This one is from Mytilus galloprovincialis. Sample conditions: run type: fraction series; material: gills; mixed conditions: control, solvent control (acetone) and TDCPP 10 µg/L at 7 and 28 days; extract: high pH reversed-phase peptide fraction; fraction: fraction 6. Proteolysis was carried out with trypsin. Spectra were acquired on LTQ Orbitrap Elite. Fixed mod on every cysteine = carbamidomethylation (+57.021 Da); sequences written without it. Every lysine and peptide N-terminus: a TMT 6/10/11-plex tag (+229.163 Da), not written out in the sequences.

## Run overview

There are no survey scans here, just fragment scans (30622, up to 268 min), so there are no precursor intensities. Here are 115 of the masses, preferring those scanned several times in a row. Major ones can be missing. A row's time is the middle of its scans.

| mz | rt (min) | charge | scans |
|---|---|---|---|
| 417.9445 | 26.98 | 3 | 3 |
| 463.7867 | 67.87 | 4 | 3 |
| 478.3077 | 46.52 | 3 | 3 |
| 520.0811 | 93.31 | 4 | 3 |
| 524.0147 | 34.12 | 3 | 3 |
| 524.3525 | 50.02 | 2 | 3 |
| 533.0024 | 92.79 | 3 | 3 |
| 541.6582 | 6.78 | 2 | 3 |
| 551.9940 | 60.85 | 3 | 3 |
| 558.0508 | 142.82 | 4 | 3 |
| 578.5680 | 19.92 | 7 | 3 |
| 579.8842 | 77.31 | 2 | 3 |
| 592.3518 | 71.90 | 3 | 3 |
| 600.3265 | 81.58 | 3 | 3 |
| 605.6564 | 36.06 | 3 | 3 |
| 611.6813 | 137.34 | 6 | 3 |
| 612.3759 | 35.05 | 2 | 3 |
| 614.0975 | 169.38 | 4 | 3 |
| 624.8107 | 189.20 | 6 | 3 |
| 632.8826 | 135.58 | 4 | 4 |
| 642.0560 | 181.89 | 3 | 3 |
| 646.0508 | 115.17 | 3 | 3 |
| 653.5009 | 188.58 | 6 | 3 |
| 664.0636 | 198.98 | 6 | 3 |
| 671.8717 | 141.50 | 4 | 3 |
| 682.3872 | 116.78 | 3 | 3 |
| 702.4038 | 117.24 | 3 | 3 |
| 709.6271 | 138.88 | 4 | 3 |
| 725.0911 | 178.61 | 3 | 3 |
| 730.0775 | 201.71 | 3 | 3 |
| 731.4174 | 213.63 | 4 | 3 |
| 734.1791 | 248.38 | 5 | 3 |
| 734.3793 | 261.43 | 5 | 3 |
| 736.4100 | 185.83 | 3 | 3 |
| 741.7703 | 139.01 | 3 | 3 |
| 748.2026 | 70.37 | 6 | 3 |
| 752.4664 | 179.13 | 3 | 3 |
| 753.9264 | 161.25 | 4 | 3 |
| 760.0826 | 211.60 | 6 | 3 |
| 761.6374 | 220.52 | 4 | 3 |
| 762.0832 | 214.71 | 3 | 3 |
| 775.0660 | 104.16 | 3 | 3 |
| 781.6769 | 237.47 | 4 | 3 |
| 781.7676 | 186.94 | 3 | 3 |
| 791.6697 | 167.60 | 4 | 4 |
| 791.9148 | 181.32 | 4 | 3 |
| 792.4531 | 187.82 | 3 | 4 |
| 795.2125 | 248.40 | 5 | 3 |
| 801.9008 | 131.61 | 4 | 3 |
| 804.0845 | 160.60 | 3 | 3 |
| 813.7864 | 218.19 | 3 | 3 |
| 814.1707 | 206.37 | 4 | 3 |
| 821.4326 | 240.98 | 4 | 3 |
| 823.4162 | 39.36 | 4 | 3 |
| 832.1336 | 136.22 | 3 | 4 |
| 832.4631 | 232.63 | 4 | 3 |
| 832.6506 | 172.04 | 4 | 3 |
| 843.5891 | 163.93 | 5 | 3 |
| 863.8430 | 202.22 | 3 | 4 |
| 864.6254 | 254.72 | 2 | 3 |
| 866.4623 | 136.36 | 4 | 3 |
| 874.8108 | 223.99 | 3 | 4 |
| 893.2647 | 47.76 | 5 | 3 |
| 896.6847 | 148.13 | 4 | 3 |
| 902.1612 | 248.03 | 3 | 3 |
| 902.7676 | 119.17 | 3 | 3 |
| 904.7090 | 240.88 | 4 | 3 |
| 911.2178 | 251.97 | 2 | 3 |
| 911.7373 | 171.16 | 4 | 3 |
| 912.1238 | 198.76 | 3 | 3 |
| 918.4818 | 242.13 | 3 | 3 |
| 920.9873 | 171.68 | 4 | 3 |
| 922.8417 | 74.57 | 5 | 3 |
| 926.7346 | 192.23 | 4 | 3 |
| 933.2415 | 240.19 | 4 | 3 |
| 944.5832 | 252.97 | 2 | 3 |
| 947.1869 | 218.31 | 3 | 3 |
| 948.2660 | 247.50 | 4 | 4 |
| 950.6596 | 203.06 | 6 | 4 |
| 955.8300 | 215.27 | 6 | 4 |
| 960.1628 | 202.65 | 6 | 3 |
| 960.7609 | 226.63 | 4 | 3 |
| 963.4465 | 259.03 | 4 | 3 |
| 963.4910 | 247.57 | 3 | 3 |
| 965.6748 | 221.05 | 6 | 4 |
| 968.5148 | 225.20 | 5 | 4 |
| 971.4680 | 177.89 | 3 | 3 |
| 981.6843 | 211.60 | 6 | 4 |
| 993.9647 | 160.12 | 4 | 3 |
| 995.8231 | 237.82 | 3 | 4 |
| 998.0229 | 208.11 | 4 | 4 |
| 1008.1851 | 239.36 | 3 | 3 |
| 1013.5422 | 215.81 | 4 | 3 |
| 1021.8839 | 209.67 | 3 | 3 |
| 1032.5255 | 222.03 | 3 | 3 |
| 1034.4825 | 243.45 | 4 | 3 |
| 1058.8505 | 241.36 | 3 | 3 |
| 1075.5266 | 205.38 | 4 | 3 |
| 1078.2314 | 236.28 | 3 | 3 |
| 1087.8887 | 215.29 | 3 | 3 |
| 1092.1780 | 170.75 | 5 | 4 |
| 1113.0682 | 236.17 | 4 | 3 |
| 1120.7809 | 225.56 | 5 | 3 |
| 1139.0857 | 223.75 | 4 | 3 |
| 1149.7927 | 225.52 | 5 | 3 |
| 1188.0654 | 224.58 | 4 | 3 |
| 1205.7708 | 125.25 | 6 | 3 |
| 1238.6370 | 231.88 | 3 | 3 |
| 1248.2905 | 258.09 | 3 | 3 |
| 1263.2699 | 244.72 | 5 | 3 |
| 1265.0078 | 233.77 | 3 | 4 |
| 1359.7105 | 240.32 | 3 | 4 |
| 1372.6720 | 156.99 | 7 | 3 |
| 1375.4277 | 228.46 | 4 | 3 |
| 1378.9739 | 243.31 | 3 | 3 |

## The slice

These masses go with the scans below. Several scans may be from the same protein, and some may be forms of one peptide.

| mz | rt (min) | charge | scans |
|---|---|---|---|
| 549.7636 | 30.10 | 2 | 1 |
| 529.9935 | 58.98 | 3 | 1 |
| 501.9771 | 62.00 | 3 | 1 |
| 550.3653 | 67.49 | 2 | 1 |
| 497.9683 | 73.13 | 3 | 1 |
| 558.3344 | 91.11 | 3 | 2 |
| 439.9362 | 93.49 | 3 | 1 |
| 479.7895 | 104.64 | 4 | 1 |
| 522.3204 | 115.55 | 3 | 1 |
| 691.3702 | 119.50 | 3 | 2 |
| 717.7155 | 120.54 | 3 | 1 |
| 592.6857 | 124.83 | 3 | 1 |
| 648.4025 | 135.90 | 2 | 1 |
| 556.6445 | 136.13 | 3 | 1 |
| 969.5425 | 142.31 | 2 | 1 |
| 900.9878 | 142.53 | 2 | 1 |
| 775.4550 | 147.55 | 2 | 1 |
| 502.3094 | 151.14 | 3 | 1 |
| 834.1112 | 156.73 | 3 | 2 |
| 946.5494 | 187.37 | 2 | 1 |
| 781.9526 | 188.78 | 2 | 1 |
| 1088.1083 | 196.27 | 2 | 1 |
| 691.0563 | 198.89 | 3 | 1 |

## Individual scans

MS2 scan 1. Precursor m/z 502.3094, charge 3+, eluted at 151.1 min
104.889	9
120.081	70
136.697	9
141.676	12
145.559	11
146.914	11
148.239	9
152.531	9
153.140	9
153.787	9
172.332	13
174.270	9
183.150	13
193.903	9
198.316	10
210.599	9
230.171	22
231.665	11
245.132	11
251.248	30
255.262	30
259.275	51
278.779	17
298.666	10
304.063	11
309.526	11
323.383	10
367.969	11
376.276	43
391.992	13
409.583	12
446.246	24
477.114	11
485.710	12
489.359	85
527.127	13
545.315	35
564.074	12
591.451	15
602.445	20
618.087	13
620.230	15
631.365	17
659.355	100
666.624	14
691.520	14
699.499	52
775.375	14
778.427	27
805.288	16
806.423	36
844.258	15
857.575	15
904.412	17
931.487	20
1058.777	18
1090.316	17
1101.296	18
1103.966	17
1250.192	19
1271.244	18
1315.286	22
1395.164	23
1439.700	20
Sequence: DTVNFPILK
Confidence: 99%
From: ATP synthase subunit b (MGAL_10B016461, A0A8B6GFA2)
Matched peaks:
104.889	9	?
120.081	70	F immonium
136.697	9	?
141.676	12	?
145.559	11	?
146.914	11	?
148.239	9	?
152.531	9	?
153.140	9	?
153.787	9	?
172.332	13	?
174.270	9	?
183.150	13	?
193.903	9	?
198.316	10	?
210.599	9	?
230.171	22	cleaved tag
231.665	11	?
245.132	11	?
251.248	30	?
255.262	30	?
259.275	51	?
278.779	17	?
298.666	10	?
304.063	11	?
309.526	11	?
323.383	10	?
367.969	11	?
376.276	43	y1
391.992	13	?
409.583	12	?
446.246	24	b2
477.114	11	?
485.710	12	?
489.359	85	y2
527.127	13	?
545.315	35	b3
564.074	12	?
591.451	15	?
602.445	20	y3
618.087	13	?
620.230	15	?
631.365	17	a4
659.355	100	b4
666.624	14	?
691.520	14	?
699.499	52	y4
775.375	14	?
778.427	27	a5
805.288	16	?
806.423	36	b5
844.258	15	?
857.575	15	?
904.412	17	?
931.487	20	?
1058.777	18	?
1090.316	17	?
1101.296	18	?
1103.966	17	?
1250.192	19	?
1271.244	18	?
1315.286	22	?
1395.164	23	?
1439.700	20	?

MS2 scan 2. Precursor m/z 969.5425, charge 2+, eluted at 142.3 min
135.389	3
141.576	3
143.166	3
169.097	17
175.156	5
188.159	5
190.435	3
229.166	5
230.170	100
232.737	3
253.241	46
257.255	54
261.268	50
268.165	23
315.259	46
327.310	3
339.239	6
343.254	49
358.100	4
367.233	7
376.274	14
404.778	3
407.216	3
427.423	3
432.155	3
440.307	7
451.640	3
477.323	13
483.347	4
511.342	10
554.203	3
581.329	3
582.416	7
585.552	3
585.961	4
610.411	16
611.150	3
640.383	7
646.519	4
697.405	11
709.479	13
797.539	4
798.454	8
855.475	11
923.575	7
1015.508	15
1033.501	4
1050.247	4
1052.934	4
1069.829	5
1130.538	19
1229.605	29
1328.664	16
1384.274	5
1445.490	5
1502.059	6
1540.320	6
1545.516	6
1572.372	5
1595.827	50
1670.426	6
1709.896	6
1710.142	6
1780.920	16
Sequence: LPAVVVDCGTGYTK
Confidence: 99%
From: a variant or close relative of Actin-related protein 3 (MGAL_10B075823, A0A8B6HDJ4)
Matched peaks:
135.389	3	?
141.576	3	?
143.166	3	?
169.097	17	internal PA
175.156	5	?
188.159	5	?
190.435	3	?
229.166	5	?
230.170	100	cleaved tag
232.737	3	?
253.241	46	?
257.255	54	?
261.268	50	?
268.165	23	internal PAV
315.259	46	a1
327.310	3	?
339.239	6	?
343.254	49	b1
358.100	4	?
367.233	7	internal PAVV
376.274	14	y1
404.778	3	?
407.216	3	?
427.423	3	?
432.155	3	internal VDCG
440.307	7	b2
451.640	3	?
477.323	13	y2
483.347	4	a3
511.342	10	b3
554.203	3	?
581.329	3	internal PAVVVD
582.416	7	a4
585.552	3	?
585.961	4	?
610.411	16	b4
611.150	3	?
640.383	7	y3
646.519	4	?
697.405	11	y4
709.479	13	b5
797.539	4	?
798.454	8	y5
855.475	11	y6
923.575	7	b7
1015.508	15	y7
1033.501	4	?
1050.247	4	?
1052.934	4	?
1069.829	5	?
1130.538	19	y8
1229.605	29	y9
1328.664	16	y10
1384.274	5	?
1445.490	5	?
1502.059	6	?
1540.320	6	?
1545.516	6	?
1572.372	5	?
1595.827	50	y13
1670.426	6	?
1709.896	6	?
1710.142	6	?
1780.920	16	?

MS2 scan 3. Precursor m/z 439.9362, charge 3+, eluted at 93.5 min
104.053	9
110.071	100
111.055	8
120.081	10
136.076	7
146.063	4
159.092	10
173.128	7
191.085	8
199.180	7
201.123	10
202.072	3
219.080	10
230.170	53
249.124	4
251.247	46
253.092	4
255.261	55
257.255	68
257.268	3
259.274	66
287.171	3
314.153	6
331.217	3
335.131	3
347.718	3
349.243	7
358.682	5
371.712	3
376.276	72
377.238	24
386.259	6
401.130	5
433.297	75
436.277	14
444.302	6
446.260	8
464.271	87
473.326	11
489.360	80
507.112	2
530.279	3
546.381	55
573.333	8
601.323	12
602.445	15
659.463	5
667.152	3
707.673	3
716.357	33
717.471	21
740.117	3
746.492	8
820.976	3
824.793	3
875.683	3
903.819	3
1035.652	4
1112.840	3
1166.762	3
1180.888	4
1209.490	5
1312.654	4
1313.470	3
Sequence: FSHDILK
Confidence: 99%
From: Uncharacterized protein (MGAL_10B002570, A0A8B6DGF4)
Matched peaks:
104.053	9	?
110.071	100	H immonium
111.055	8	?
120.081	10	F immonium
136.076	7	?
146.063	4	?
159.092	10	?
173.128	7	?
191.085	8	?
199.180	7	?
201.123	10	?
202.072	3	?
219.080	10	?
230.170	53	cleaved tag
249.124	4	?
251.247	46	?
253.092	4	internal HD
255.261	55	?
257.255	68	?
257.268	3	?
259.274	66	?
287.171	3	?
314.153	6	?
331.217	3	?
335.131	3	?
347.718	3	?
349.243	7	a1
358.682	5	b4^2
371.712	3	?
376.276	72	y1
377.238	24	b1
386.259	6	?
401.130	5	?
433.297	75	?
436.277	14	a2
444.302	6	?
446.260	8	b2-18
464.271	87	b2
473.326	11	?
489.360	80	y2
507.112	2	?
530.279	3	?
546.381	55	?
573.333	8	a3
601.323	12	?
602.445	15	y3
659.463	5	?
667.152	3	?
707.673	3	?
716.357	33	b4
717.471	21	y4
740.117	3	?
746.492	8	?
820.976	3	?
824.793	3	?
875.683	3	?
903.819	3	?
1035.652	4	?
1112.840	3	?
1166.762	3	?
1180.888	4	?
1209.490	5	?
1312.654	4	?
1313.470	3	?

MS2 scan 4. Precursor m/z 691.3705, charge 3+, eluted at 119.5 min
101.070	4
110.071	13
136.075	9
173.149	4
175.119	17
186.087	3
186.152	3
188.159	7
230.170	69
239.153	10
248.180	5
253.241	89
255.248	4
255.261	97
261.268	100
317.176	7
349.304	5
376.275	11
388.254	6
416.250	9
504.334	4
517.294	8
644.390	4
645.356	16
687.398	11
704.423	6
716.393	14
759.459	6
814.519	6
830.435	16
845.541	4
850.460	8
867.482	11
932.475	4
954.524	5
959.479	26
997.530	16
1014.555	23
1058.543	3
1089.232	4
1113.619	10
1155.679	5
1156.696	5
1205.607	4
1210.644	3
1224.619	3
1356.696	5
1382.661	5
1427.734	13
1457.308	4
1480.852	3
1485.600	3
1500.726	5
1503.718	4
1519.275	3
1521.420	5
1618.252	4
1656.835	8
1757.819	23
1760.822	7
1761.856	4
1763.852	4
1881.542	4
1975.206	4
Sequence: WTQANEVFYGKDR
Confidence: 99%
From: ATP synthase subunit b (MGAL_10B016461, A0A8B6GFA2)
Matched peaks:
101.070	4	Q immonium
110.071	13	?
136.075	9	Y immonium
173.149	4	?
175.119	17	y1
186.087	3	?
186.152	3	?
188.159	7	?
230.170	69	cleaved tag
239.153	10	?
248.180	5	?
253.241	89	?
255.248	4	?
255.261	97	?
261.268	100	?
317.176	7	?
349.304	5	?
376.275	11	?
388.254	6	a1
416.250	9	b1
504.334	4	?
517.294	8	b2
644.390	4	?
645.356	16	b3
687.398	11	y4-17
704.423	6	y4
716.393	14	b4
759.459	6	?
814.519	6	?
830.435	16	b5
845.541	4	?
850.460	8	y5-17
867.482	11	y5
932.475	4	?
954.524	5	?
959.479	26	b6
997.530	16	y6-17
1014.555	23	y6
1058.543	3	b7
1089.232	4	?
1113.619	10	y7
1155.679	5	?
1156.696	5	?
1205.607	4	b8
1210.644	3	?
1224.619	3	?
1356.696	5	y9
1382.661	5	?
1427.734	13	y10
1457.308	4	?
1480.852	3	?
1485.600	3	?
1500.726	5	?
1503.718	4	?
1519.275	3	?
1521.420	5	?
1618.252	4	?
1656.835	8	y12
1757.819	23	?
1760.822	7	?
1761.856	4	?
1763.852	4	?
1881.542	4	?
1975.206	4	?

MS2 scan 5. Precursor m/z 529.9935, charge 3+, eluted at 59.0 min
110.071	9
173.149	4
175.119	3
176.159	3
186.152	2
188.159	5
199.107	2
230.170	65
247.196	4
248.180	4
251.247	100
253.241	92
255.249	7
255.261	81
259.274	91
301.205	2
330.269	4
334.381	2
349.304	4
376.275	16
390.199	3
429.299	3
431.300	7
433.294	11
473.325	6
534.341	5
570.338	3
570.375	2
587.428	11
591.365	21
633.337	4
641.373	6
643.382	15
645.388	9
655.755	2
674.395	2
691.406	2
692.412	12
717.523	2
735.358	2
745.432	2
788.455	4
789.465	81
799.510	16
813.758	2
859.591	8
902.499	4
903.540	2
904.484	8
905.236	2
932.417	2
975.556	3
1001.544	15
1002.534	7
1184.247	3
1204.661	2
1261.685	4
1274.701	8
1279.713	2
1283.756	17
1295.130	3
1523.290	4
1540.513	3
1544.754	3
Sequence: KPDPTGTGK
Confidence: 99%
From: Dynein axonemal heavy chain 7 (MGAL_10B059751, A0A8B6GAC6)
Matched peaks:
110.071	9	?
173.149	4	?
175.119	3	?
176.159	3	?
186.152	2	?
188.159	5	?
199.107	2	?
230.170	65	cleaved tag
247.196	4	?
248.180	4	?
251.247	100	?
253.241	92	?
255.249	7	?
255.261	81	?
259.274	91	?
301.205	2	?
330.269	4	?
334.381	2	?
349.304	4	?
376.275	16	y1
390.199	3	?
429.299	3	?
431.300	7	?
433.294	11	y2
473.325	6	?
534.341	5	y3
570.338	3	?
570.375	2	?
587.428	11	b1
591.365	21	y4
633.337	4	?
641.373	6	?
643.382	15	?
645.388	9	?
655.755	2	?
674.395	2	y5-18
691.406	2	?
692.412	12	y5
717.523	2	?
735.358	2	?
745.432	2	?
788.455	4	?
789.465	81	y6
799.510	16	b3
813.758	2	?
859.591	8	?
902.499	4	?
903.540	2	?
904.484	8	y7
905.236	2	?
932.417	2	?
975.556	3	?
1001.544	15	y8
1002.534	7	?
1184.247	3	?
1204.661	2	?
1261.685	4	?
1274.701	8	?
1279.713	2	?
1283.756	17	?
1295.130	3	?
1523.290	4	?
1540.513	3	?
1544.754	3	?

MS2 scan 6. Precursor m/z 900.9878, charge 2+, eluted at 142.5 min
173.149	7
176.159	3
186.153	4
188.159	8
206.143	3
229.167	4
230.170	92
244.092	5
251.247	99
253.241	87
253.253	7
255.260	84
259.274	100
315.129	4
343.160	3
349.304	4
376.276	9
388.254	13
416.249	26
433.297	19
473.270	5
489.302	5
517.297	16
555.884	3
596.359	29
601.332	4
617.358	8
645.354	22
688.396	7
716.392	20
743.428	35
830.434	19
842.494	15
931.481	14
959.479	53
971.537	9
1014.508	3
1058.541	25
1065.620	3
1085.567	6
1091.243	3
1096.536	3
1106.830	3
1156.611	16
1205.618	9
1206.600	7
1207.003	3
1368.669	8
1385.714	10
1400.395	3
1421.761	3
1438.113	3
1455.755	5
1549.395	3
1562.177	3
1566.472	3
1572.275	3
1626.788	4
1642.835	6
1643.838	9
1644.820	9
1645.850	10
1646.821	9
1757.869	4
Relative to scan 4, the neutral mass is about 271.13 Da lighter. The peaks in common include that scan's b1, b2, b3, b4, b5, b6, b7 and b8. Moved by the same mass: that scan's y4 to 433.297 (y2 here), y5 to 596.359 (y3 here), y6 to 743.428 (y4 here), y7 to 842.494 (y5 here), y10 to 1156.611 (y8 here).
Sequence: WTQANEVFYGK
Confidence: 99%
From: ATP synthase subunit b (MGAL_10B016461, A0A8B6GFA2)
Matched peaks:
173.149	7	?
176.159	3	?
186.153	4	?
188.159	8	?
206.143	3	?
229.167	4	?
230.170	92	cleaved tag
244.092	5	?
251.247	99	?
253.241	87	?
253.253	7	?
255.260	84	?
259.274	100	?
315.129	4	internal ANE
343.160	3	internal NEV
349.304	4	?
376.276	9	y1
388.254	13	a1
416.249	26	b1
433.297	19	y2
473.270	5	?
489.302	5	a2
517.297	16	b2
555.884	3	?
596.359	29	y3
601.332	4	?
617.358	8	a3
645.354	22	b3
688.396	7	a4
716.392	20	b4
743.428	35	y4
830.434	19	b5
842.494	15	y5
931.481	14	a6
959.479	53	b6
971.537	9	y6
1014.508	3	?
1058.541	25	b7
1065.620	3	?
1085.567	6	?
1091.243	3	?
1096.536	3	?
1106.830	3	?
1156.611	16	y8
1205.618	9	b8
1206.600	7	?
1207.003	3	?
1368.669	8	b9
1385.714	10	y10
1400.395	3	?
1421.761	3	?
1438.113	3	?
1455.755	5	?
1549.395	3	?
1562.177	3	?
1566.472	3	?
1572.275	3	?
1626.788	4	?
1642.835	6	?
1643.838	9	?
1644.820	9	?
1645.850	10	?
1646.821	9	?
1757.869	4	?

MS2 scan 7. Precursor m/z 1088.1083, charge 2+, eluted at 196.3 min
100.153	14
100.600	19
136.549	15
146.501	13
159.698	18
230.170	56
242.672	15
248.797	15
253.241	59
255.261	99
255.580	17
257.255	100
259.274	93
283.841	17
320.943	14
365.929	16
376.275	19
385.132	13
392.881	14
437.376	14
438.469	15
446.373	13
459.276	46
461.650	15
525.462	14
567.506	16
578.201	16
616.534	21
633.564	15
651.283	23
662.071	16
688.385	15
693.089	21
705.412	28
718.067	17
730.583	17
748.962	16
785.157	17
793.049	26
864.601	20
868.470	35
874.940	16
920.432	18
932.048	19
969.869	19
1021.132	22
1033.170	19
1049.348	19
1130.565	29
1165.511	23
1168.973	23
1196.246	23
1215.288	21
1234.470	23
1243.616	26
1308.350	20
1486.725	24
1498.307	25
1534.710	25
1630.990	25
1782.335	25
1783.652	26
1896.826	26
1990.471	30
Sequence: QTVFYFDQLDLTVK
Confidence: 60%
Next best: something unlisted (confidence 40%)
From: type I protein arginine methyltransferase (MGAL_10B094014, A0A8B6E7Z6), if the peptide is right
Matched peaks:
100.153	14	?
100.600	19	?
136.549	15	?
146.501	13	?
159.698	18	?
230.170	56	cleaved tag
242.672	15	?
248.797	15	?
253.241	59	?
255.261	99	?
255.580	17	?
257.255	100	?
259.274	93	?
283.841	17	?
320.943	14	?
365.929	16	?
376.275	19	y1
385.132	13	?
392.881	14	?
437.376	14	?
438.469	15	?
446.373	13	?
459.276	46	b2
461.650	15	?
525.462	14	?
567.506	16	?
578.201	16	?
616.534	21	?
633.564	15	?
651.283	23	?
662.071	16	?
688.385	15	b4-17
693.089	21	?
705.412	28	b4
718.067	17	?
730.583	17	?
748.962	16	?
785.157	17	?
793.049	26	?
864.601	20	?
868.470	35	b5
874.940	16	?
920.432	18	?
932.048	19	?
969.869	19	?
1021.132	22	?
1033.170	19	?
1049.348	19	?
1130.565	29	b7
1165.511	23	?
1168.973	23	?
1196.246	23	?
1215.288	21	?
1234.470	23	?
1243.616	26	?
1308.350	20	?
1486.725	24	b10
1498.307	25	?
1534.710	25	?
1630.990	25	?
1782.335	25	?
1783.652	26	?
1896.826	26	?
1990.471	30	?

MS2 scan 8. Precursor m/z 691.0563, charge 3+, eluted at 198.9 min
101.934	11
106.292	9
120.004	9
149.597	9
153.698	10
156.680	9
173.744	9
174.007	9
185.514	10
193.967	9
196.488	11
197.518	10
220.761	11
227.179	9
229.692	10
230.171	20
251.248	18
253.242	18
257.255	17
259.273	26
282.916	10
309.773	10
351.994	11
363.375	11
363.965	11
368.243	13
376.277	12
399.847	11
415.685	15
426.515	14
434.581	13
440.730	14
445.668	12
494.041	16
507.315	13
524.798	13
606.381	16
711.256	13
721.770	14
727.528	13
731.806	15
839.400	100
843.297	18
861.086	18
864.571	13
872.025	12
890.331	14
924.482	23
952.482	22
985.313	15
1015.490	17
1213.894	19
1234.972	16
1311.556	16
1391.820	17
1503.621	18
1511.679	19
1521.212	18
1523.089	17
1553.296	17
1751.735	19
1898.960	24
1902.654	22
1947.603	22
Sequence: YTTEDIPFGLVVMK
Confidence: 90%
From: Opine dehydrogenase domain-containing protein (MGAL_10B022200, A0A8B6EE00)
Matched peaks:
101.934	11	?
106.292	9	?
120.004	9	?
149.597	9	?
153.698	10	?
156.680	9	?
173.744	9	?
174.007	9	?
185.514	10	?
193.967	9	?
196.488	11	?
197.518	10	?
220.761	11	?
227.179	9	?
229.692	10	?
230.171	20	cleaved tag
251.248	18	?
253.242	18	?
257.255	17	?
259.273	26	?
282.916	10	?
309.773	10	?
351.994	11	?
363.375	11	?
363.965	11	?
368.243	13	?
376.277	12	y1
399.847	11	?
415.685	15	?
426.515	14	?
434.581	13	?
440.730	14	?
445.668	12	?
494.041	16	?
507.315	13	y2
524.798	13	?
606.381	16	y3
711.256	13	?
721.770	14	?
727.528	13	?
731.806	15	?
839.400	100	b5
843.297	18	?
861.086	18	?
864.571	13	?
872.025	12	?
890.331	14	?
924.482	23	a6
952.482	22	b6
985.313	15	?
1015.490	17	?
1213.894	19	?
1234.972	16	?
1311.556	16	?
1391.820	17	?
1503.621	18	?
1511.679	19	?
1521.212	18	?
1523.089	17	?
1553.296	17	?
1751.735	19	?
1898.960	24	?
1902.654	22	?
1947.603	22	?

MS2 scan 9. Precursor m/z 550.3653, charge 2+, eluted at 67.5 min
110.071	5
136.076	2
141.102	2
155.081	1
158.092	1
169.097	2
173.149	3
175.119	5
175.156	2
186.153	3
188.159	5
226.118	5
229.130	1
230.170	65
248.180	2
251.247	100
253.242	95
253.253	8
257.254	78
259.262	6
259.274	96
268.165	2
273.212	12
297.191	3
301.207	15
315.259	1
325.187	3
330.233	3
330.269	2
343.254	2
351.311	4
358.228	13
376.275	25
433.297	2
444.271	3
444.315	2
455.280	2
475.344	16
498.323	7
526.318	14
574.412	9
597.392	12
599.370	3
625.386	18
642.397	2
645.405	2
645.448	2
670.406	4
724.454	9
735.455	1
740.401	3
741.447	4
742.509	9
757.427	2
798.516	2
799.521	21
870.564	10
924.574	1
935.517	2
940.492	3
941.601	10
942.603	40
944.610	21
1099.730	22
Sequence: AGPAVVK
Confidence: 99%
From: Extended synaptotagmin-2 (MGAL_10B067209, A0A8B6FLN2)
Matched peaks:
110.071	5	?
136.076	2	?
141.102	2	?
155.081	1	?
158.092	1	?
169.097	2	?
173.149	3	?
175.119	5	?
175.156	2	?
186.153	3	?
188.159	5	?
226.118	5	internal GPA
229.130	1	?
230.170	65	cleaved tag
248.180	2	?
251.247	100	?
253.242	95	?
253.253	8	?
257.254	78	?
259.262	6	?
259.274	96	?
268.165	2	internal PAV
273.212	12	a1
297.191	3	?
301.207	15	b1
315.259	1	?
325.187	3	internal GPAV
330.233	3	a2
330.269	2	?
343.254	2	?
351.311	4	?
358.228	13	b2
376.275	25	y1
433.297	2	?
444.271	3	?
444.315	2	?
455.280	2	b3
475.344	16	y2
498.323	7	a4
526.318	14	b4
574.412	9	y3
597.392	12	a5
599.370	3	?
625.386	18	b5
642.397	2	?
645.405	2	?
645.448	2	y4
670.406	4	?
724.454	9	b6
735.455	1	?
740.401	3	?
741.447	4	?
742.509	9	?
757.427	2	?
798.516	2	?
799.521	21	y6
870.564	10	?
924.574	1	?
935.517	2	?
940.492	3	?
941.601	10	?
942.603	40	?
944.610	21	?
1099.730	22	?

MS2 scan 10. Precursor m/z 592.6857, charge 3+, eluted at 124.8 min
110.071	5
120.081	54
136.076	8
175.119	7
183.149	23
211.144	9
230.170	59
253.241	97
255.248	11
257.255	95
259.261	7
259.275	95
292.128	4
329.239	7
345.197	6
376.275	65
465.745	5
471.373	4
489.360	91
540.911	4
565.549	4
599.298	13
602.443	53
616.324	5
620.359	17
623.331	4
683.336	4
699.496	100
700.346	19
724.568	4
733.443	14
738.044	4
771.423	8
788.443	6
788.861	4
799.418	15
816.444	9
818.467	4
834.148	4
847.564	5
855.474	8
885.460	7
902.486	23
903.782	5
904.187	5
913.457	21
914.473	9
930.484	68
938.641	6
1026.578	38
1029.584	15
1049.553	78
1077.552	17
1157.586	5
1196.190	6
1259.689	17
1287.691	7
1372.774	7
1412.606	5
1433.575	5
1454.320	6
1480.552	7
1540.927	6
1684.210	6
Relative to scan 1, the neutral mass is about 271.13 Da heavier. Shared peaks include scan 1's y1, y2, y3 and y4. Shifted by that mass: that scan's b3 to 816.444 (b5 here), b4 to 930.484 (b6 here), b5 to 1077.552 (b7 here).
Sequence: DRDTVNFPILK
Confidence: 99%
From: ATP synthase subunit b (MGAL_10B016461, A0A8B6GFA2)
Matched peaks:
110.071	5	?
120.081	54	F immonium
136.076	8	?
175.119	7	?
183.149	23	internal PI-28
211.144	9	internal PI
230.170	59	cleaved tag
253.241	97	?
255.248	11	?
257.255	95	?
259.261	7	?
259.275	95	?
292.128	4	?
329.239	7	?
345.197	6	b1
376.275	65	y1
465.745	5	b6^2
471.373	4	?
489.360	91	y2
540.911	4	?
565.549	4	?
599.298	13	b3-17
602.443	53	y3
616.324	5	b3
620.359	17	?
623.331	4	?
683.336	4	?
699.496	100	y4
700.346	19	b4-17
724.568	4	?
733.443	14	?
738.044	4	?
771.423	8	?
788.443	6	a5
788.861	4	?
799.418	15	b5-17
816.444	9	b5
818.467	4	?
834.148	4	?
847.564	5	?
855.474	8	?
885.460	7	?
902.486	23	a6
903.782	5	?
904.187	5	?
913.457	21	b6-17
914.473	9	?
930.484	68	b6
938.641	6	?
1026.578	38	?
1029.584	15	?
1049.553	78	a7
1077.552	17	b7
1157.586	5	b8-17
1196.190	6	?
1259.689	17	a9
1287.691	7	b9
1372.774	7	?
1412.606	5	?
1433.575	5	?
1454.320	6	?
1480.552	7	?
1540.927	6	?
1684.210	6	?

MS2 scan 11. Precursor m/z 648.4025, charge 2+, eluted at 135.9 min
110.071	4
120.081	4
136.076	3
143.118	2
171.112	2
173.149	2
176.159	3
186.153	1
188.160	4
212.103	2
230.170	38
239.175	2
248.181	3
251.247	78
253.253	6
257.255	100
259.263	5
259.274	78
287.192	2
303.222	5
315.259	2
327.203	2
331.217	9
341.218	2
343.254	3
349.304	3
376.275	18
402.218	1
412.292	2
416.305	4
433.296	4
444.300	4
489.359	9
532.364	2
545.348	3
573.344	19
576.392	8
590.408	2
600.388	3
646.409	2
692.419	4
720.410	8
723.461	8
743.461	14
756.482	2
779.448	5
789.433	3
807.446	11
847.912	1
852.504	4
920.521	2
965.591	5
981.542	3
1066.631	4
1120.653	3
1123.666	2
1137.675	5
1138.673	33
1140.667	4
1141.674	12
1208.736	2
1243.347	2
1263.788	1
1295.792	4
Sequence: TLEFSIK
Confidence: 98%
From: Extended synaptotagmin-2 (MGAL_10B067209, A0A8B6FLN2)
Matched peaks:
110.071	4	?
120.081	4	F immonium
136.076	3	?
143.118	2	?
171.112	2	?
173.149	2	?
176.159	3	?
186.153	1	?
188.160	4	?
212.103	2	?
230.170	38	cleaved tag
239.175	2	?
248.181	3	?
251.247	78	?
253.253	6	?
257.255	100	?
259.263	5	?
259.274	78	?
287.192	2	?
303.222	5	a1
315.259	2	?
327.203	2	?
331.217	9	b1
341.218	2	?
343.254	3	?
349.304	3	?
376.275	18	y1
402.218	1	?
412.292	2	?
416.305	4	a2
433.296	4	?
444.300	4	b2
489.359	9	y2
532.364	2	?
545.348	3	a3
573.344	19	b3
576.392	8	y3
590.408	2	?
600.388	3	?
646.409	2	?
692.419	4	a4
720.410	8	b4
723.461	8	y4
743.461	14	?
756.482	2	?
779.448	5	a5
789.433	3	b5-18
807.446	11	b5
847.912	1	?
852.504	4	y5
920.521	2	b6
965.591	5	y6
981.542	3	?
1066.631	4	?
1120.653	3	?
1123.666	2	?
1137.675	5	?
1138.673	33	?
1140.667	4	?
1141.674	12	?
1208.736	2	?
1243.347	2	?
1263.788	1	?
1295.792	4	prec

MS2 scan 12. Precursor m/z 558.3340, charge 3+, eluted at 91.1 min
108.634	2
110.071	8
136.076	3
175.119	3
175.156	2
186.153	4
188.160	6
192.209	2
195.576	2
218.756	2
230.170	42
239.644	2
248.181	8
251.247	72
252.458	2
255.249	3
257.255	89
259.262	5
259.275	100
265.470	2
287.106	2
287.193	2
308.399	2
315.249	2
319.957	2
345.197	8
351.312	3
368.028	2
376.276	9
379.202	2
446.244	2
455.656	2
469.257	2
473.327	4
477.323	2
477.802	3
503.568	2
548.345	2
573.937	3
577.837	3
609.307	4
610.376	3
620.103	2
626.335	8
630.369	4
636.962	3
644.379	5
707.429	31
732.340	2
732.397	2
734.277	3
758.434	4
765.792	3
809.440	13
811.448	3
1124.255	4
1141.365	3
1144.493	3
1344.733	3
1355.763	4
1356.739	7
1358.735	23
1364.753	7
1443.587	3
Sequence: DTYKPSFK
Confidence: 85%
Next best: something unlisted (confidence 15%)
From: U4/U6.U5 tri-snRNP-associated protein 1 (MGAL_10B074429, A0A8B6HLF4)
Matched peaks:
108.634	2	?
110.071	8	?
136.076	3	Y immonium
175.119	3	?
175.156	2	?
186.153	4	?
188.160	6	?
192.209	2	?
195.576	2	?
218.756	2	?
230.170	42	cleaved tag
239.644	2	?
248.181	8	?
251.247	72	?
252.458	2	?
255.249	3	?
257.255	89	?
259.262	5	?
259.275	100	?
265.470	2	?
287.106	2	?
287.193	2	?
308.399	2	?
315.249	2	?
319.957	2	?
345.197	8	b1
351.312	3	?
368.028	2	?
376.276	9	y1
379.202	2	?
446.244	2	b2
455.656	2	?
469.257	2	?
473.327	4	?
477.323	2	?
477.802	3	?
503.568	2	?
548.345	2	?
573.937	3	?
577.837	3	?
609.307	4	b3
610.376	3	y3
620.103	2	?
626.335	8	?
630.369	4	?
636.962	3	?
644.379	5	?
707.429	31	y4
732.340	2	?
732.397	2	?
734.277	3	?
758.434	4	?
765.792	3	?
809.440	13	?
811.448	3	?
1124.255	4	?
1141.365	3	?
1144.493	3	?
1344.733	3	?
1355.763	4	?
1356.739	7	?
1358.735	23	?
1364.753	7	?
1443.587	3	?

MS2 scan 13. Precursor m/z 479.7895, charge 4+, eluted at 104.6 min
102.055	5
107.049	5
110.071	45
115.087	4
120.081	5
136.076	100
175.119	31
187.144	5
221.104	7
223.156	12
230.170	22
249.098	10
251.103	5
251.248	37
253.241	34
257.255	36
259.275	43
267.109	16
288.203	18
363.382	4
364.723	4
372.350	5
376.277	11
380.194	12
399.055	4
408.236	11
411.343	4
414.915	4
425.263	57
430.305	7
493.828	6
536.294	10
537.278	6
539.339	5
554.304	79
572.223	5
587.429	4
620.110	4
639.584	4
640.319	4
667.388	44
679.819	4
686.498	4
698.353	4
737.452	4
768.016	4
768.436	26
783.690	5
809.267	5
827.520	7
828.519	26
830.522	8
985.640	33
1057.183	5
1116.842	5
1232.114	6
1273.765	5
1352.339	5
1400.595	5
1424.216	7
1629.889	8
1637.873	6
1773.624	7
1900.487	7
Sequence: KVIADYTLEHIR
Confidence: 99%
From: Transglutaminase-like domain-containing protein (MGAL_10B060669, A0A8B6EUR9)
Matched peaks:
102.055	5	E immonium
107.049	5	?
110.071	45	H immonium
115.087	4	?
120.081	5	?
136.076	100	Y immonium
175.119	31	y1
187.144	5	?
221.104	7	?
223.156	12	?
230.170	22	cleaved tag
249.098	10	internal EH-18
251.103	5	?
251.248	37	?
253.241	34	?
257.255	36	?
259.275	43	?
267.109	16	internal EH
288.203	18	y2
363.382	4	?
364.723	4	?
372.350	5	?
376.277	11	?
380.194	12	internal LEH
399.055	4	?
408.236	11	y3-17
411.343	4	?
414.915	4	?
425.263	57	y3
430.305	7	?
493.828	6	?
536.294	10	y4-18
537.278	6	y4-17
539.339	5	?
554.304	79	y4
572.223	5	?
587.429	4	b1
620.110	4	?
639.584	4	?
640.319	4	?
667.388	44	y5
679.819	4	?
686.498	4	b2
698.353	4	?
737.452	4	?
768.016	4	?
768.436	26	y6
783.690	5	?
809.267	5	?
827.520	7	?
828.519	26	?
830.522	8	?
985.640	33	b5
1057.183	5	?
1116.842	5	?
1232.114	6	?
1273.765	5	?
1352.339	5	?
1400.595	5	?
1424.216	7	?
1629.889	8	?
1637.873	6	?
1773.624	7	?
1900.487	7	?

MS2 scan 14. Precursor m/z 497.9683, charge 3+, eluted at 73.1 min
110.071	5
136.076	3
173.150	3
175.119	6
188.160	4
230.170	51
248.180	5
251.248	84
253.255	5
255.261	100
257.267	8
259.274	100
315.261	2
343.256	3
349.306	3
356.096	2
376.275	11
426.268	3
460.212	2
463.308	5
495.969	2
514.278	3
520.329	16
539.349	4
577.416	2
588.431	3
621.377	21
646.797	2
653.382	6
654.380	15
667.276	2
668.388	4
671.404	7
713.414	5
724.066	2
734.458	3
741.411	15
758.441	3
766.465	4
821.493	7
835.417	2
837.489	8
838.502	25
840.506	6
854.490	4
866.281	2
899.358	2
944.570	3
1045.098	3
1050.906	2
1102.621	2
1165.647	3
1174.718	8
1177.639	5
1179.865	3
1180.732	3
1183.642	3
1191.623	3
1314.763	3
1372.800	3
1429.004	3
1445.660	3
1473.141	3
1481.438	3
Sequence: GRLDSITGSK
Confidence: 99%
From: Phosphoinositide-3-kinase, regulatory subunit (MGAL_10B072338, A0A8B6DN75)
Matched peaks:
110.071	5	?
136.076	3	?
173.150	3	?
175.119	6	?
188.160	4	?
230.170	51	cleaved tag
248.180	5	?
251.248	84	?
253.255	5	?
255.261	100	?
257.267	8	?
259.274	100	?
315.261	2	?
343.256	3	?
349.306	3	?
356.096	2	?
376.275	11	y1
426.268	3	b2-17
460.212	2	?
463.308	5	y2
495.969	2	?
514.278	3	?
520.329	16	y3
539.349	4	b3-17
577.416	2	?
588.431	3	?
621.377	21	y4
646.797	2	?
653.382	6	?
654.380	15	b4-17
667.276	2	?
668.388	4	?
671.404	7	b4
713.414	5	?
724.066	2	?
734.458	3	y5
741.411	15	b5-17
758.441	3	b5
766.465	4	?
821.493	7	y6
835.417	2	?
837.489	8	?
838.502	25	?
840.506	6	?
854.490	4	b6-17
866.281	2	?
899.358	2	?
944.570	3	?
1045.098	3	?
1050.906	2	?
1102.621	2	?
1165.647	3	?
1174.718	8	?
1177.639	5	?
1179.865	3	?
1180.732	3	?
1183.642	3	?
1191.623	3	?
1314.763	3	?
1372.800	3	?
1429.004	3	?
1445.660	3	?
1473.141	3	?
1481.438	3	?

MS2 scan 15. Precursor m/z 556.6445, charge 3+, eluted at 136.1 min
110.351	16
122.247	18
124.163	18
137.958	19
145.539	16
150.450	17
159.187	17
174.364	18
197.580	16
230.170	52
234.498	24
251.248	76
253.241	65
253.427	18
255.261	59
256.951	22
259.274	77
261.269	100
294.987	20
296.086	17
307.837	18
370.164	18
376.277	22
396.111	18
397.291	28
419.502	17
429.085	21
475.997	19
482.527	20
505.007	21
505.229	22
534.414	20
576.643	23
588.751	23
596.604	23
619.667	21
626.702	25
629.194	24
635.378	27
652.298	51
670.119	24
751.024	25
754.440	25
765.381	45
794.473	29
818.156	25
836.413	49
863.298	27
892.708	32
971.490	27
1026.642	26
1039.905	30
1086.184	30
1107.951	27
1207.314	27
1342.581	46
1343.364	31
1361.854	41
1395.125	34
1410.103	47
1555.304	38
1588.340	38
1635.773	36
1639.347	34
Sequence: DCFLAAAVQSK
Confidence: 55%
Next best: something unlisted (confidence 45%)
From: Transglutaminase-like domain-containing protein (MGAL_10B060669, A0A8B6EUR9), if the peptide is right
Matched peaks:
110.351	16	?
122.247	18	?
124.163	18	?
137.958	19	?
145.539	16	?
150.450	17	?
159.187	17	?
174.364	18	?
197.580	16	?
230.170	52	cleaved tag
234.498	24	?
251.248	76	?
253.241	65	?
253.427	18	?
255.261	59	?
256.951	22	?
259.274	77	?
261.269	100	?
294.987	20	?
296.086	17	?
307.837	18	?
370.164	18	?
376.277	22	y1
396.111	18	?
397.291	28	?
419.502	17	?
429.085	21	?
475.997	19	?
482.527	20	?
505.007	21	?
505.229	22	b2
534.414	20	?
576.643	23	?
588.751	23	?
596.604	23	?
619.667	21	?
626.702	25	?
629.194	24	?
635.378	27	?
652.298	51	b3
670.119	24	?
751.024	25	?
754.440	25	?
765.381	45	b4
794.473	29	?
818.156	25	?
836.413	49	b5
863.298	27	?
892.708	32	?
971.490	27	?
1026.642	26	?
1039.905	30	?
1086.184	30	?
1107.951	27	?
1207.314	27	?
1342.581	46	?
1343.364	31	?
1361.854	41	?
1395.125	34	?
1410.103	47	?
1555.304	38	?
1588.340	38	?
1635.773	36	?
1639.347	34	?

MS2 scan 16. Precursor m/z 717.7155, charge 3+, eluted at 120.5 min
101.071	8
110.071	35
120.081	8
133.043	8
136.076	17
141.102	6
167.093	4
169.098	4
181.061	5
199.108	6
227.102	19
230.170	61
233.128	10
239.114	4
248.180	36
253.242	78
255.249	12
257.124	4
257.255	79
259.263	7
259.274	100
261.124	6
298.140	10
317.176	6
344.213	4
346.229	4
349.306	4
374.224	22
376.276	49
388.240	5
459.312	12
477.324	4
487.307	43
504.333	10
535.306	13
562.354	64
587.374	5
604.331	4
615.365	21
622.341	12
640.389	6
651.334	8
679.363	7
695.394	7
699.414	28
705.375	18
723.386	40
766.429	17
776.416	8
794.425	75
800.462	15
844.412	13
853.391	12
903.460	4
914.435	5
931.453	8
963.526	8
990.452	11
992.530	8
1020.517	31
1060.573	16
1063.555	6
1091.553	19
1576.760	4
Sequence: TGFSTAPEAPYTHWK
Confidence: 99%
From: type I protein arginine methyltransferase (MGAL_10B094014, A0A8B6E7Z6)
Matched peaks:
101.071	8	?
110.071	35	H immonium
120.081	8	F immonium
133.043	8	?
136.076	17	Y immonium
141.102	6	?
167.093	4	?
169.098	4	?
181.061	5	?
199.108	6	?
227.102	19	?
230.170	61	cleaved tag
233.128	10	?
239.114	4	?
248.180	36	?
253.242	78	?
255.249	12	?
257.124	4	?
257.255	79	?
259.263	7	?
259.274	100	?
261.124	6	?
298.140	10	internal APE
317.176	6	?
344.213	4	?
346.229	4	?
349.306	4	?
374.224	22	?
376.276	49	y1
388.240	5	b2
459.312	12	?
477.324	4	?
487.307	43	?
504.333	10	?
535.306	13	b3
562.354	64	y2
587.374	5	?
604.331	4	b4-18
615.365	21	?
622.341	12	b4
640.389	6	?
651.334	8	?
679.363	7	y9^2
695.394	7	a5
699.414	28	y3
705.375	18	b5-18
723.386	40	b5
766.429	17	a6
776.416	8	b6-18
794.425	75	b6
800.462	15	y4
844.412	13	?
853.391	12	?
903.460	4	?
914.435	5	?
931.453	8	?
963.526	8	y5
990.452	11	?
992.530	8	a8
1020.517	31	b8
1060.573	16	y6
1063.555	6	a9
1091.553	19	b9
1576.760	4	?

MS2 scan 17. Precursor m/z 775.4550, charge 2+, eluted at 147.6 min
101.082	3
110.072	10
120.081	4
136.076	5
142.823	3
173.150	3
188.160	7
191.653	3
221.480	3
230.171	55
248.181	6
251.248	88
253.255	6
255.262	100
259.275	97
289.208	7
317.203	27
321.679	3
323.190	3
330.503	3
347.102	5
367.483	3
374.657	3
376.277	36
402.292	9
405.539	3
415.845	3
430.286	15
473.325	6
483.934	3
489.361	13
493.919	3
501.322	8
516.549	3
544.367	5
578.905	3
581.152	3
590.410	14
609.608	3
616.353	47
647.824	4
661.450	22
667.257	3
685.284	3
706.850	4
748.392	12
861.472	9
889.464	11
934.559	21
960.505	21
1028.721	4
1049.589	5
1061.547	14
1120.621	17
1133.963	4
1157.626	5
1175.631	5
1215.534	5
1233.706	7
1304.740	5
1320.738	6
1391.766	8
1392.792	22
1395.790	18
Sequence: SIADCIATLK
Confidence: 99%
From: ATP synthase subunit b (MGAL_10B016461, A0A8B6GFA2)
Matched peaks:
101.082	3	?
110.072	10	?
120.081	4	?
136.076	5	?
142.823	3	?
173.150	3	?
188.160	7	?
191.653	3	?
221.480	3	?
230.171	55	cleaved tag
248.181	6	?
251.248	88	?
253.255	6	?
255.262	100	?
259.275	97	?
289.208	7	a1
317.203	27	b1
321.679	3	?
323.190	3	?
330.503	3	?
347.102	5	internal ADC
367.483	3	?
374.657	3	?
376.277	36	y1
402.292	9	a2
405.539	3	?
415.845	3	?
430.286	15	b2
473.325	6	a3
483.934	3	?
489.361	13	y2
493.919	3	?
501.322	8	b3
516.549	3	?
544.367	5	?
578.905	3	?
581.152	3	?
590.410	14	y3
609.608	3	?
616.353	47	b4
647.824	4	?
661.450	22	y4
667.257	3	?
685.284	3	?
706.850	4	?
748.392	12	?
861.472	9	a6
889.464	11	b6
934.559	21	y6
960.505	21	b7
1028.721	4	?
1049.589	5	y7
1061.547	14	b8
1120.621	17	y8
1133.963	4	?
1157.626	5	?
1175.631	5	?
1215.534	5	?
1233.706	7	y9
1304.740	5	?
1320.738	6	?
1391.766	8	?
1392.792	22	?
1395.790	18	?

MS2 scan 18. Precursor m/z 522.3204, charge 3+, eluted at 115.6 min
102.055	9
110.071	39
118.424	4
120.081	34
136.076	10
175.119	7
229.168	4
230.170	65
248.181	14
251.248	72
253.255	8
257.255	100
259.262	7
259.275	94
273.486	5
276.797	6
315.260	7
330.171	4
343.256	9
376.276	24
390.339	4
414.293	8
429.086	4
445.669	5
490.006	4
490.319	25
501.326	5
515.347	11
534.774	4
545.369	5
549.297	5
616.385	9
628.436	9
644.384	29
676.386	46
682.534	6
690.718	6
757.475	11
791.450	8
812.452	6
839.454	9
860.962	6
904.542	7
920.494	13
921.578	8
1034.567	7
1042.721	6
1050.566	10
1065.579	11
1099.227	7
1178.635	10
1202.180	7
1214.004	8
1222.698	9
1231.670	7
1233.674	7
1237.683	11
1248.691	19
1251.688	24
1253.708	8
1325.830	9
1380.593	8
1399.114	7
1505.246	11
Sequence: LATEFELRK
Confidence: 99%
From: CCR4-NOT transcription complex subunit 1 (A0A140D2R8)
Matched peaks:
102.055	9	E immonium
110.071	39	?
118.424	4	?
120.081	34	F immonium
136.076	10	?
175.119	7	?
229.168	4	?
230.170	65	cleaved tag
248.181	14	?
251.248	72	?
253.255	8	?
257.255	100	?
259.262	7	?
259.275	94	?
273.486	5	?
276.797	6	?
315.260	7	a1
330.171	4	?
343.256	9	b1
376.276	24	y1
390.339	4	?
414.293	8	b2
429.086	4	?
445.669	5	?
490.006	4	?
490.319	25	?
501.326	5	?
515.347	11	b3
534.774	4	?
545.369	5	?
549.297	5	?
616.385	9	a4
628.436	9	y3-17
644.384	29	b4
676.386	46	?
682.534	6	?
690.718	6	?
757.475	11	y4-17
791.450	8	b5
812.452	6	?
839.454	9	?
860.962	6	?
904.542	7	y5-17
920.494	13	b6
921.578	8	y5
1034.567	7	?
1042.721	6	?
1050.566	10	?
1065.579	11	?
1099.227	7	?
1178.635	10	?
1202.180	7	?
1214.004	8	?
1222.698	9	y8
1231.670	7	?
1233.674	7	?
1237.683	11	?
1248.691	19	?
1251.688	24	?
1253.708	8	?
1325.830	9	?
1380.593	8	?
1399.114	7	?
1505.246	11	?

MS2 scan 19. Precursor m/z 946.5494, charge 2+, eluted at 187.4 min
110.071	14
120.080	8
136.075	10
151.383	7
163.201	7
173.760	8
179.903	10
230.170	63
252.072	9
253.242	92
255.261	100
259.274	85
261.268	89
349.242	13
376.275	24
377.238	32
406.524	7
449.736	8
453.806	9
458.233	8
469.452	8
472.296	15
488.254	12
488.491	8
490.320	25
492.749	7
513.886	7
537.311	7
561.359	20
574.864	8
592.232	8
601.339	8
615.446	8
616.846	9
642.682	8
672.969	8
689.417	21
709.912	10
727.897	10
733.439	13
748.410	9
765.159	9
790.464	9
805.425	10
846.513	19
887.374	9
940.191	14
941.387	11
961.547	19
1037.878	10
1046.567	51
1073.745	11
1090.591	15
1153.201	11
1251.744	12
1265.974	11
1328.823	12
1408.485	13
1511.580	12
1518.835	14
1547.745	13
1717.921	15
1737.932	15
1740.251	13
Sequence: FLAQLEDIGASAAK
Confidence: 98%
From: Dynein axonemal heavy chain 7 (MGAL_10B059751, A0A8B6GAC6)
Matched peaks:
110.071	14	?
120.080	8	F immonium
136.075	10	?
151.383	7	?
163.201	7	?
173.760	8	?
179.903	10	?
230.170	63	cleaved tag
252.072	9	?
253.242	92	?
255.261	100	?
259.274	85	?
261.268	89	?
349.242	13	a1
376.275	24	y1
377.238	32	b1
406.524	7	?
449.736	8	?
453.806	9	?
458.233	8	?
469.452	8	?
472.296	15	?
488.254	12	?
488.491	8	?
490.320	25	b2
492.749	7	?
513.886	7	?
537.311	7	?
561.359	20	b3
574.864	8	?
592.232	8	?
601.339	8	?
615.446	8	?
616.846	9	?
642.682	8	?
672.969	8	?
689.417	21	b4
709.912	10	?
727.897	10	?
733.439	13	y6
748.410	9	?
765.159	9	?
790.464	9	?
805.425	10	?
846.513	19	y7
887.374	9	?
940.191	14	?
941.387	11	?
961.547	19	y8
1037.878	10	?
1046.567	51	b7
1073.745	11	?
1090.591	15	y9
1153.201	11	?
1251.744	12	?
1265.974	11	?
1328.823	12	?
1408.485	13	?
1511.580	12	?
1518.835	14	?
1547.745	13	?
1717.921	15	?
1737.932	15	?
1740.251	13	?

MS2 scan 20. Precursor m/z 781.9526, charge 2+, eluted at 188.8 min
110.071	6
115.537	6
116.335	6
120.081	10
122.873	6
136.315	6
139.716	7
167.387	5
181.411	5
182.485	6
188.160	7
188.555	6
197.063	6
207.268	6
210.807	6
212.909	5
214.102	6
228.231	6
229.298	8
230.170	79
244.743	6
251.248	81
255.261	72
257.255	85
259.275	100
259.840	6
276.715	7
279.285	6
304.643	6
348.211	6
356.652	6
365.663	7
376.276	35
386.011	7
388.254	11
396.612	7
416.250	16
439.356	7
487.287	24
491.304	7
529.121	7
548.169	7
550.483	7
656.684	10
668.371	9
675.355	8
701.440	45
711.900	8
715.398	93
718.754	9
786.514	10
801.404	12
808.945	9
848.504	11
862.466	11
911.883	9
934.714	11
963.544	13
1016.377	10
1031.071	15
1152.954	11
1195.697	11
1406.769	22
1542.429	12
Sequence: WALDFPLDK
Confidence: 99%
From: Uncharacterized protein (MGAL_10B008668, A0A8B6BGP5)
Matched peaks:
110.071	6	?
115.537	6	?
116.335	6	?
120.081	10	F immonium
122.873	6	?
136.315	6	?
139.716	7	?
167.387	5	?
181.411	5	?
182.485	6	?
188.160	7	?
188.555	6	?
197.063	6	?
207.268	6	?
210.807	6	?
212.909	5	?
214.102	6	?
228.231	6	?
229.298	8	?
230.170	79	cleaved tag
244.743	6	?
251.248	81	?
255.261	72	?
257.255	85	?
259.275	100	?
259.840	6	?
276.715	7	?
279.285	6	?
304.643	6	?
348.211	6	?
356.652	6	?
365.663	7	?
376.276	35	y1
386.011	7	?
388.254	11	a1
396.612	7	?
416.250	16	b1
439.356	7	?
487.287	24	b2
491.304	7	y2
529.121	7	?
548.169	7	?
550.483	7	?
656.684	10	?
668.371	9	?
675.355	8	?
701.440	45	y4
711.900	8	?
715.398	93	b4
718.754	9	?
786.514	10	?
801.404	12	?
808.945	9	?
848.504	11	y5
862.466	11	b5
911.883	9	?
934.714	11	?
963.544	13	y6
1016.377	10	?
1031.071	15	?
1152.954	11	?
1195.697	11	?
1406.769	22	?
1542.429	12	?

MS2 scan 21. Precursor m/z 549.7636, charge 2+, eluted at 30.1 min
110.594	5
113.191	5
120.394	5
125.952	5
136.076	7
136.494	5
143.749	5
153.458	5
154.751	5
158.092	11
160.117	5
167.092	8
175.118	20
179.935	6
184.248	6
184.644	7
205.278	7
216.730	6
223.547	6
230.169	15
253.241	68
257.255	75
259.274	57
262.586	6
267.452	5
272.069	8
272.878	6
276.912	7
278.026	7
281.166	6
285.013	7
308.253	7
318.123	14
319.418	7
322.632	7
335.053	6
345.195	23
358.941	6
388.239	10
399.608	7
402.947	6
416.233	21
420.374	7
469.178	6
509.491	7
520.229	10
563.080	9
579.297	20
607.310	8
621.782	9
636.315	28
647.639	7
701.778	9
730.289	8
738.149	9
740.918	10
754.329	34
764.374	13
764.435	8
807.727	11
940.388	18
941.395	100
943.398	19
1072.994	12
Sequence: DAYGQCR
Confidence: 99%
From: Uncharacterized protein (MGAL_10B001637, A0A8B6CB58)
Matched peaks:
110.594	5	?
113.191	5	?
120.394	5	?
125.952	5	?
136.076	7	Y immonium
136.494	5	?
143.749	5	?
153.458	5	?
154.751	5	?
158.092	11	y1-17
160.117	5	?
167.092	8	?
175.118	20	y1
179.935	6	?
184.248	6	?
184.644	7	?
205.278	7	?
216.730	6	?
223.547	6	?
230.169	15	cleaved tag
253.241	68	?
257.255	75	?
259.274	57	?
262.586	6	?
267.452	5	?
272.069	8	?
272.878	6	?
276.912	7	?
278.026	7	?
281.166	6	?
285.013	7	?
308.253	7	?
318.123	14	y2-17
319.418	7	?
322.632	7	?
335.053	6	?
345.195	23	b1
358.941	6	?
388.239	10	a2
399.608	7	?
402.947	6	?
416.233	21	b2
420.374	7	?
469.178	6	?
509.491	7	?
520.229	10	y4
563.080	9	?
579.297	20	b3
607.310	8	?
621.782	9	?
636.315	28	b4
647.639	7	?
701.778	9	?
730.289	8	?
738.149	9	?
740.918	10	?
754.329	34	y6
764.374	13	b5
764.435	8	?
807.727	11	?
940.388	18	?
941.395	100	?
943.398	19	?
1072.994	12	?

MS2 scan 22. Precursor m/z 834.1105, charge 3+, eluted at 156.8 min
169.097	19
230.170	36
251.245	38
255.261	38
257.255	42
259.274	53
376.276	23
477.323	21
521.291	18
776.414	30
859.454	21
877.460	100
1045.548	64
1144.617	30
Sequence: SFGPTGTPAVIIDCGTGYTK
Confidence: 90%
From: Actin-related protein 3 (MGAL_10B075823, A0A8B6HDJ4)
Matched peaks:
169.097	19	internal PA
230.170	36	cleaved tag
251.245	38	?
255.261	38	?
257.255	42	?
259.274	53	?
376.276	23	y1
477.323	21	y2
521.291	18	b3
776.414	30	b6
859.454	21	b7-18
877.460	100	b7
1045.548	64	b9
1144.617	30	b10

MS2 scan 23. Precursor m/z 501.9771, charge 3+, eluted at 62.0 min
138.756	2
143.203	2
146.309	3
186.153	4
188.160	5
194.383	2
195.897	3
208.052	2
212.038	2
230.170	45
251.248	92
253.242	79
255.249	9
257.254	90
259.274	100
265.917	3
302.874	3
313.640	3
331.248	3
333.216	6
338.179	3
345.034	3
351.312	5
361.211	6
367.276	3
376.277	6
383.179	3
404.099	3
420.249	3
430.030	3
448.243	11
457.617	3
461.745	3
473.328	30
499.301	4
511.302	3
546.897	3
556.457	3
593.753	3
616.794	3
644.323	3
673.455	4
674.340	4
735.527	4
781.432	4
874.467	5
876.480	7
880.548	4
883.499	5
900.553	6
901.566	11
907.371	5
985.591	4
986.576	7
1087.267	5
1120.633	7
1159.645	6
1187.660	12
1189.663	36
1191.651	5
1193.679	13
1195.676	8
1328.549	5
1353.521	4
Sequence: MSPEKPK
Confidence: 90%
From: ATP synthase subunit b (MGAL_10B016461, A0A8B6GFA2)
Matched peaks:
138.756	2	?
143.203	2	?
146.309	3	?
186.153	4	?
188.160	5	?
194.383	2	?
195.897	3	?
208.052	2	?
212.038	2	?
230.170	45	cleaved tag
251.248	92	?
253.242	79	?
255.249	9	?
257.254	90	?
259.274	100	?
265.917	3	?
302.874	3	?
313.640	3	?
331.248	3	?
333.216	6	a1
338.179	3	?
345.034	3	?
351.312	5	?
361.211	6	b1
367.276	3	?
376.277	6	y1
383.179	3	?
404.099	3	?
420.249	3	a2
430.030	3	?
448.243	11	b2
457.617	3	?
461.745	3	?
473.328	30	y2
499.301	4	?
511.302	3	?
546.897	3	?
556.457	3	?
593.753	3	?
616.794	3	?
644.323	3	?
673.455	4	?
674.340	4	b4
735.527	4	?
781.432	4	?
874.467	5	?
876.480	7	?
880.548	4	?
883.499	5	?
900.553	6	?
901.566	11	?
907.371	5	?
985.591	4	?
986.576	7	?
1087.267	5	?
1120.633	7	?
1159.645	6	?
1187.660	12	?
1189.663	36	?
1191.651	5	?
1193.679	13	?
1195.676	8	?
1328.549	5	?
1353.521	4	?

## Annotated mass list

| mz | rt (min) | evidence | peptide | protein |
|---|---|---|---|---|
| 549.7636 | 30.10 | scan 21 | DAYGQCR | Uncharacterized protein (A0A8B6CB58) |
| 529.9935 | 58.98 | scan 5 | KPDPTGTGK | Dynein axonemal heavy chain 7 (A0A8B6GAC6) |
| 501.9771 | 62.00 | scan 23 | MSPEKPK | ATP synthase subunit b (A0A8B6GFA2) |
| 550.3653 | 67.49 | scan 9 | AGPAVVK | Extended synaptotagmin-2 (A0A8B6FLN2) |
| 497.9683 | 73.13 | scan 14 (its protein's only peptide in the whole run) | GRLDSITGSK | Phosphoinositide-3-kinase, regulatory subunit (A0A8B6DN75) (rests on one peptide) |
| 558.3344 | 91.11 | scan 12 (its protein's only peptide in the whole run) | DTYKPSFK | U4/U6.U5 tri-snRNP-associated protein 1 (A0A8B6HLF4) (rests on one peptide) |
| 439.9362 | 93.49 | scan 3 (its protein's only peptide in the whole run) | FSHDILK | Uncharacterized protein (A0A8B6DGF4) (rests on one peptide) |
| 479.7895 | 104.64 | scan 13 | KVIADYTLEHIR | Transglutaminase-like domain-containing protein (A0A8B6EUR9) |
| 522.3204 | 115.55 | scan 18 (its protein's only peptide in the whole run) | LATEFELRK | CCR4-NOT transcription complex subunit 1 (A0A140D2R8) (rests on one peptide) |
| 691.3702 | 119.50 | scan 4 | WTQANEVFYGKDR | ATP synthase subunit b (A0A8B6GFA2) |
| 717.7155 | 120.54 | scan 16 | TGFSTAPEAPYTHWK | type I protein arginine methyltransferase (A0A8B6E7Z6) |
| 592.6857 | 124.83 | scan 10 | DRDTVNFPILK | ATP synthase subunit b (A0A8B6GFA2) |
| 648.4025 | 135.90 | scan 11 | TLEFSIK | Extended synaptotagmin-2 (A0A8B6FLN2) |
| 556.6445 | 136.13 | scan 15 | DCFLAAAVQSK (uncertain) | Transglutaminase-like domain-containing protein (A0A8B6EUR9), if the peptide is right |
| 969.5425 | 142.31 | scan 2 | LPAVVVDCGTGYTK | a variant or close relative of Actin-related protein 3 (A0A8B6HDJ4) |
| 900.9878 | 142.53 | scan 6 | WTQANEVFYGK | ATP synthase subunit b (A0A8B6GFA2) |
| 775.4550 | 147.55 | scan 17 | SIADCIATLK | ATP synthase subunit b (A0A8B6GFA2) |
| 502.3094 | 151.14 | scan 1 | DTVNFPILK | ATP synthase subunit b (A0A8B6GFA2) |
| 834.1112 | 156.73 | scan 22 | SFGPTGTPAVIIDCGTGYTK | Actin-related protein 3 (A0A8B6HDJ4) |
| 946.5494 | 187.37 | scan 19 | FLAQLEDIGASAAK | Dynein axonemal heavy chain 7 (A0A8B6GAC6) |
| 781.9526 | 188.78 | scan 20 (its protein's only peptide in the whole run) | WALDFPLDK | Uncharacterized protein (A0A8B6BGP5) (rests on one peptide) |
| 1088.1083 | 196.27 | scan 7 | QTVFYFDQLDLTVK (uncertain) | type I protein arginine methyltransferase (A0A8B6E7Z6), if the peptide is right |
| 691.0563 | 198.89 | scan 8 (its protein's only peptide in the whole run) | YTTEDIPFGLVVMK | Opine dehydrogenase domain-containing protein (A0A8B6EE00) (rests on one peptide) |

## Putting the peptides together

- Scans 1, 4, 6, 10, 17 and 23: 6 peptides of ATP synthase subunit b (MGAL_10B016461, A0A8B6GFA2). These scans cover residues 58-86 and 269-278 of its 288 residues.
- Scans 2 and 22: 2 peptides of Actin-related protein 3 (MGAL_10B075823, A0A8B6HDJ4) or of its close relatives.
- Scans 5 and 19: 2 peptides of Dynein axonemal heavy chain 7 (MGAL_10B059751, A0A8B6GAC6). These scans cover residues 187-200 and 2017-2025 of its 3324 residues.
- Scans 9 and 11: 2 peptides of Extended synaptotagmin-2 (MGAL_10B067209, A0A8B6FLN2). These scans cover residues 506-512 and 647-653 of its 706 residues.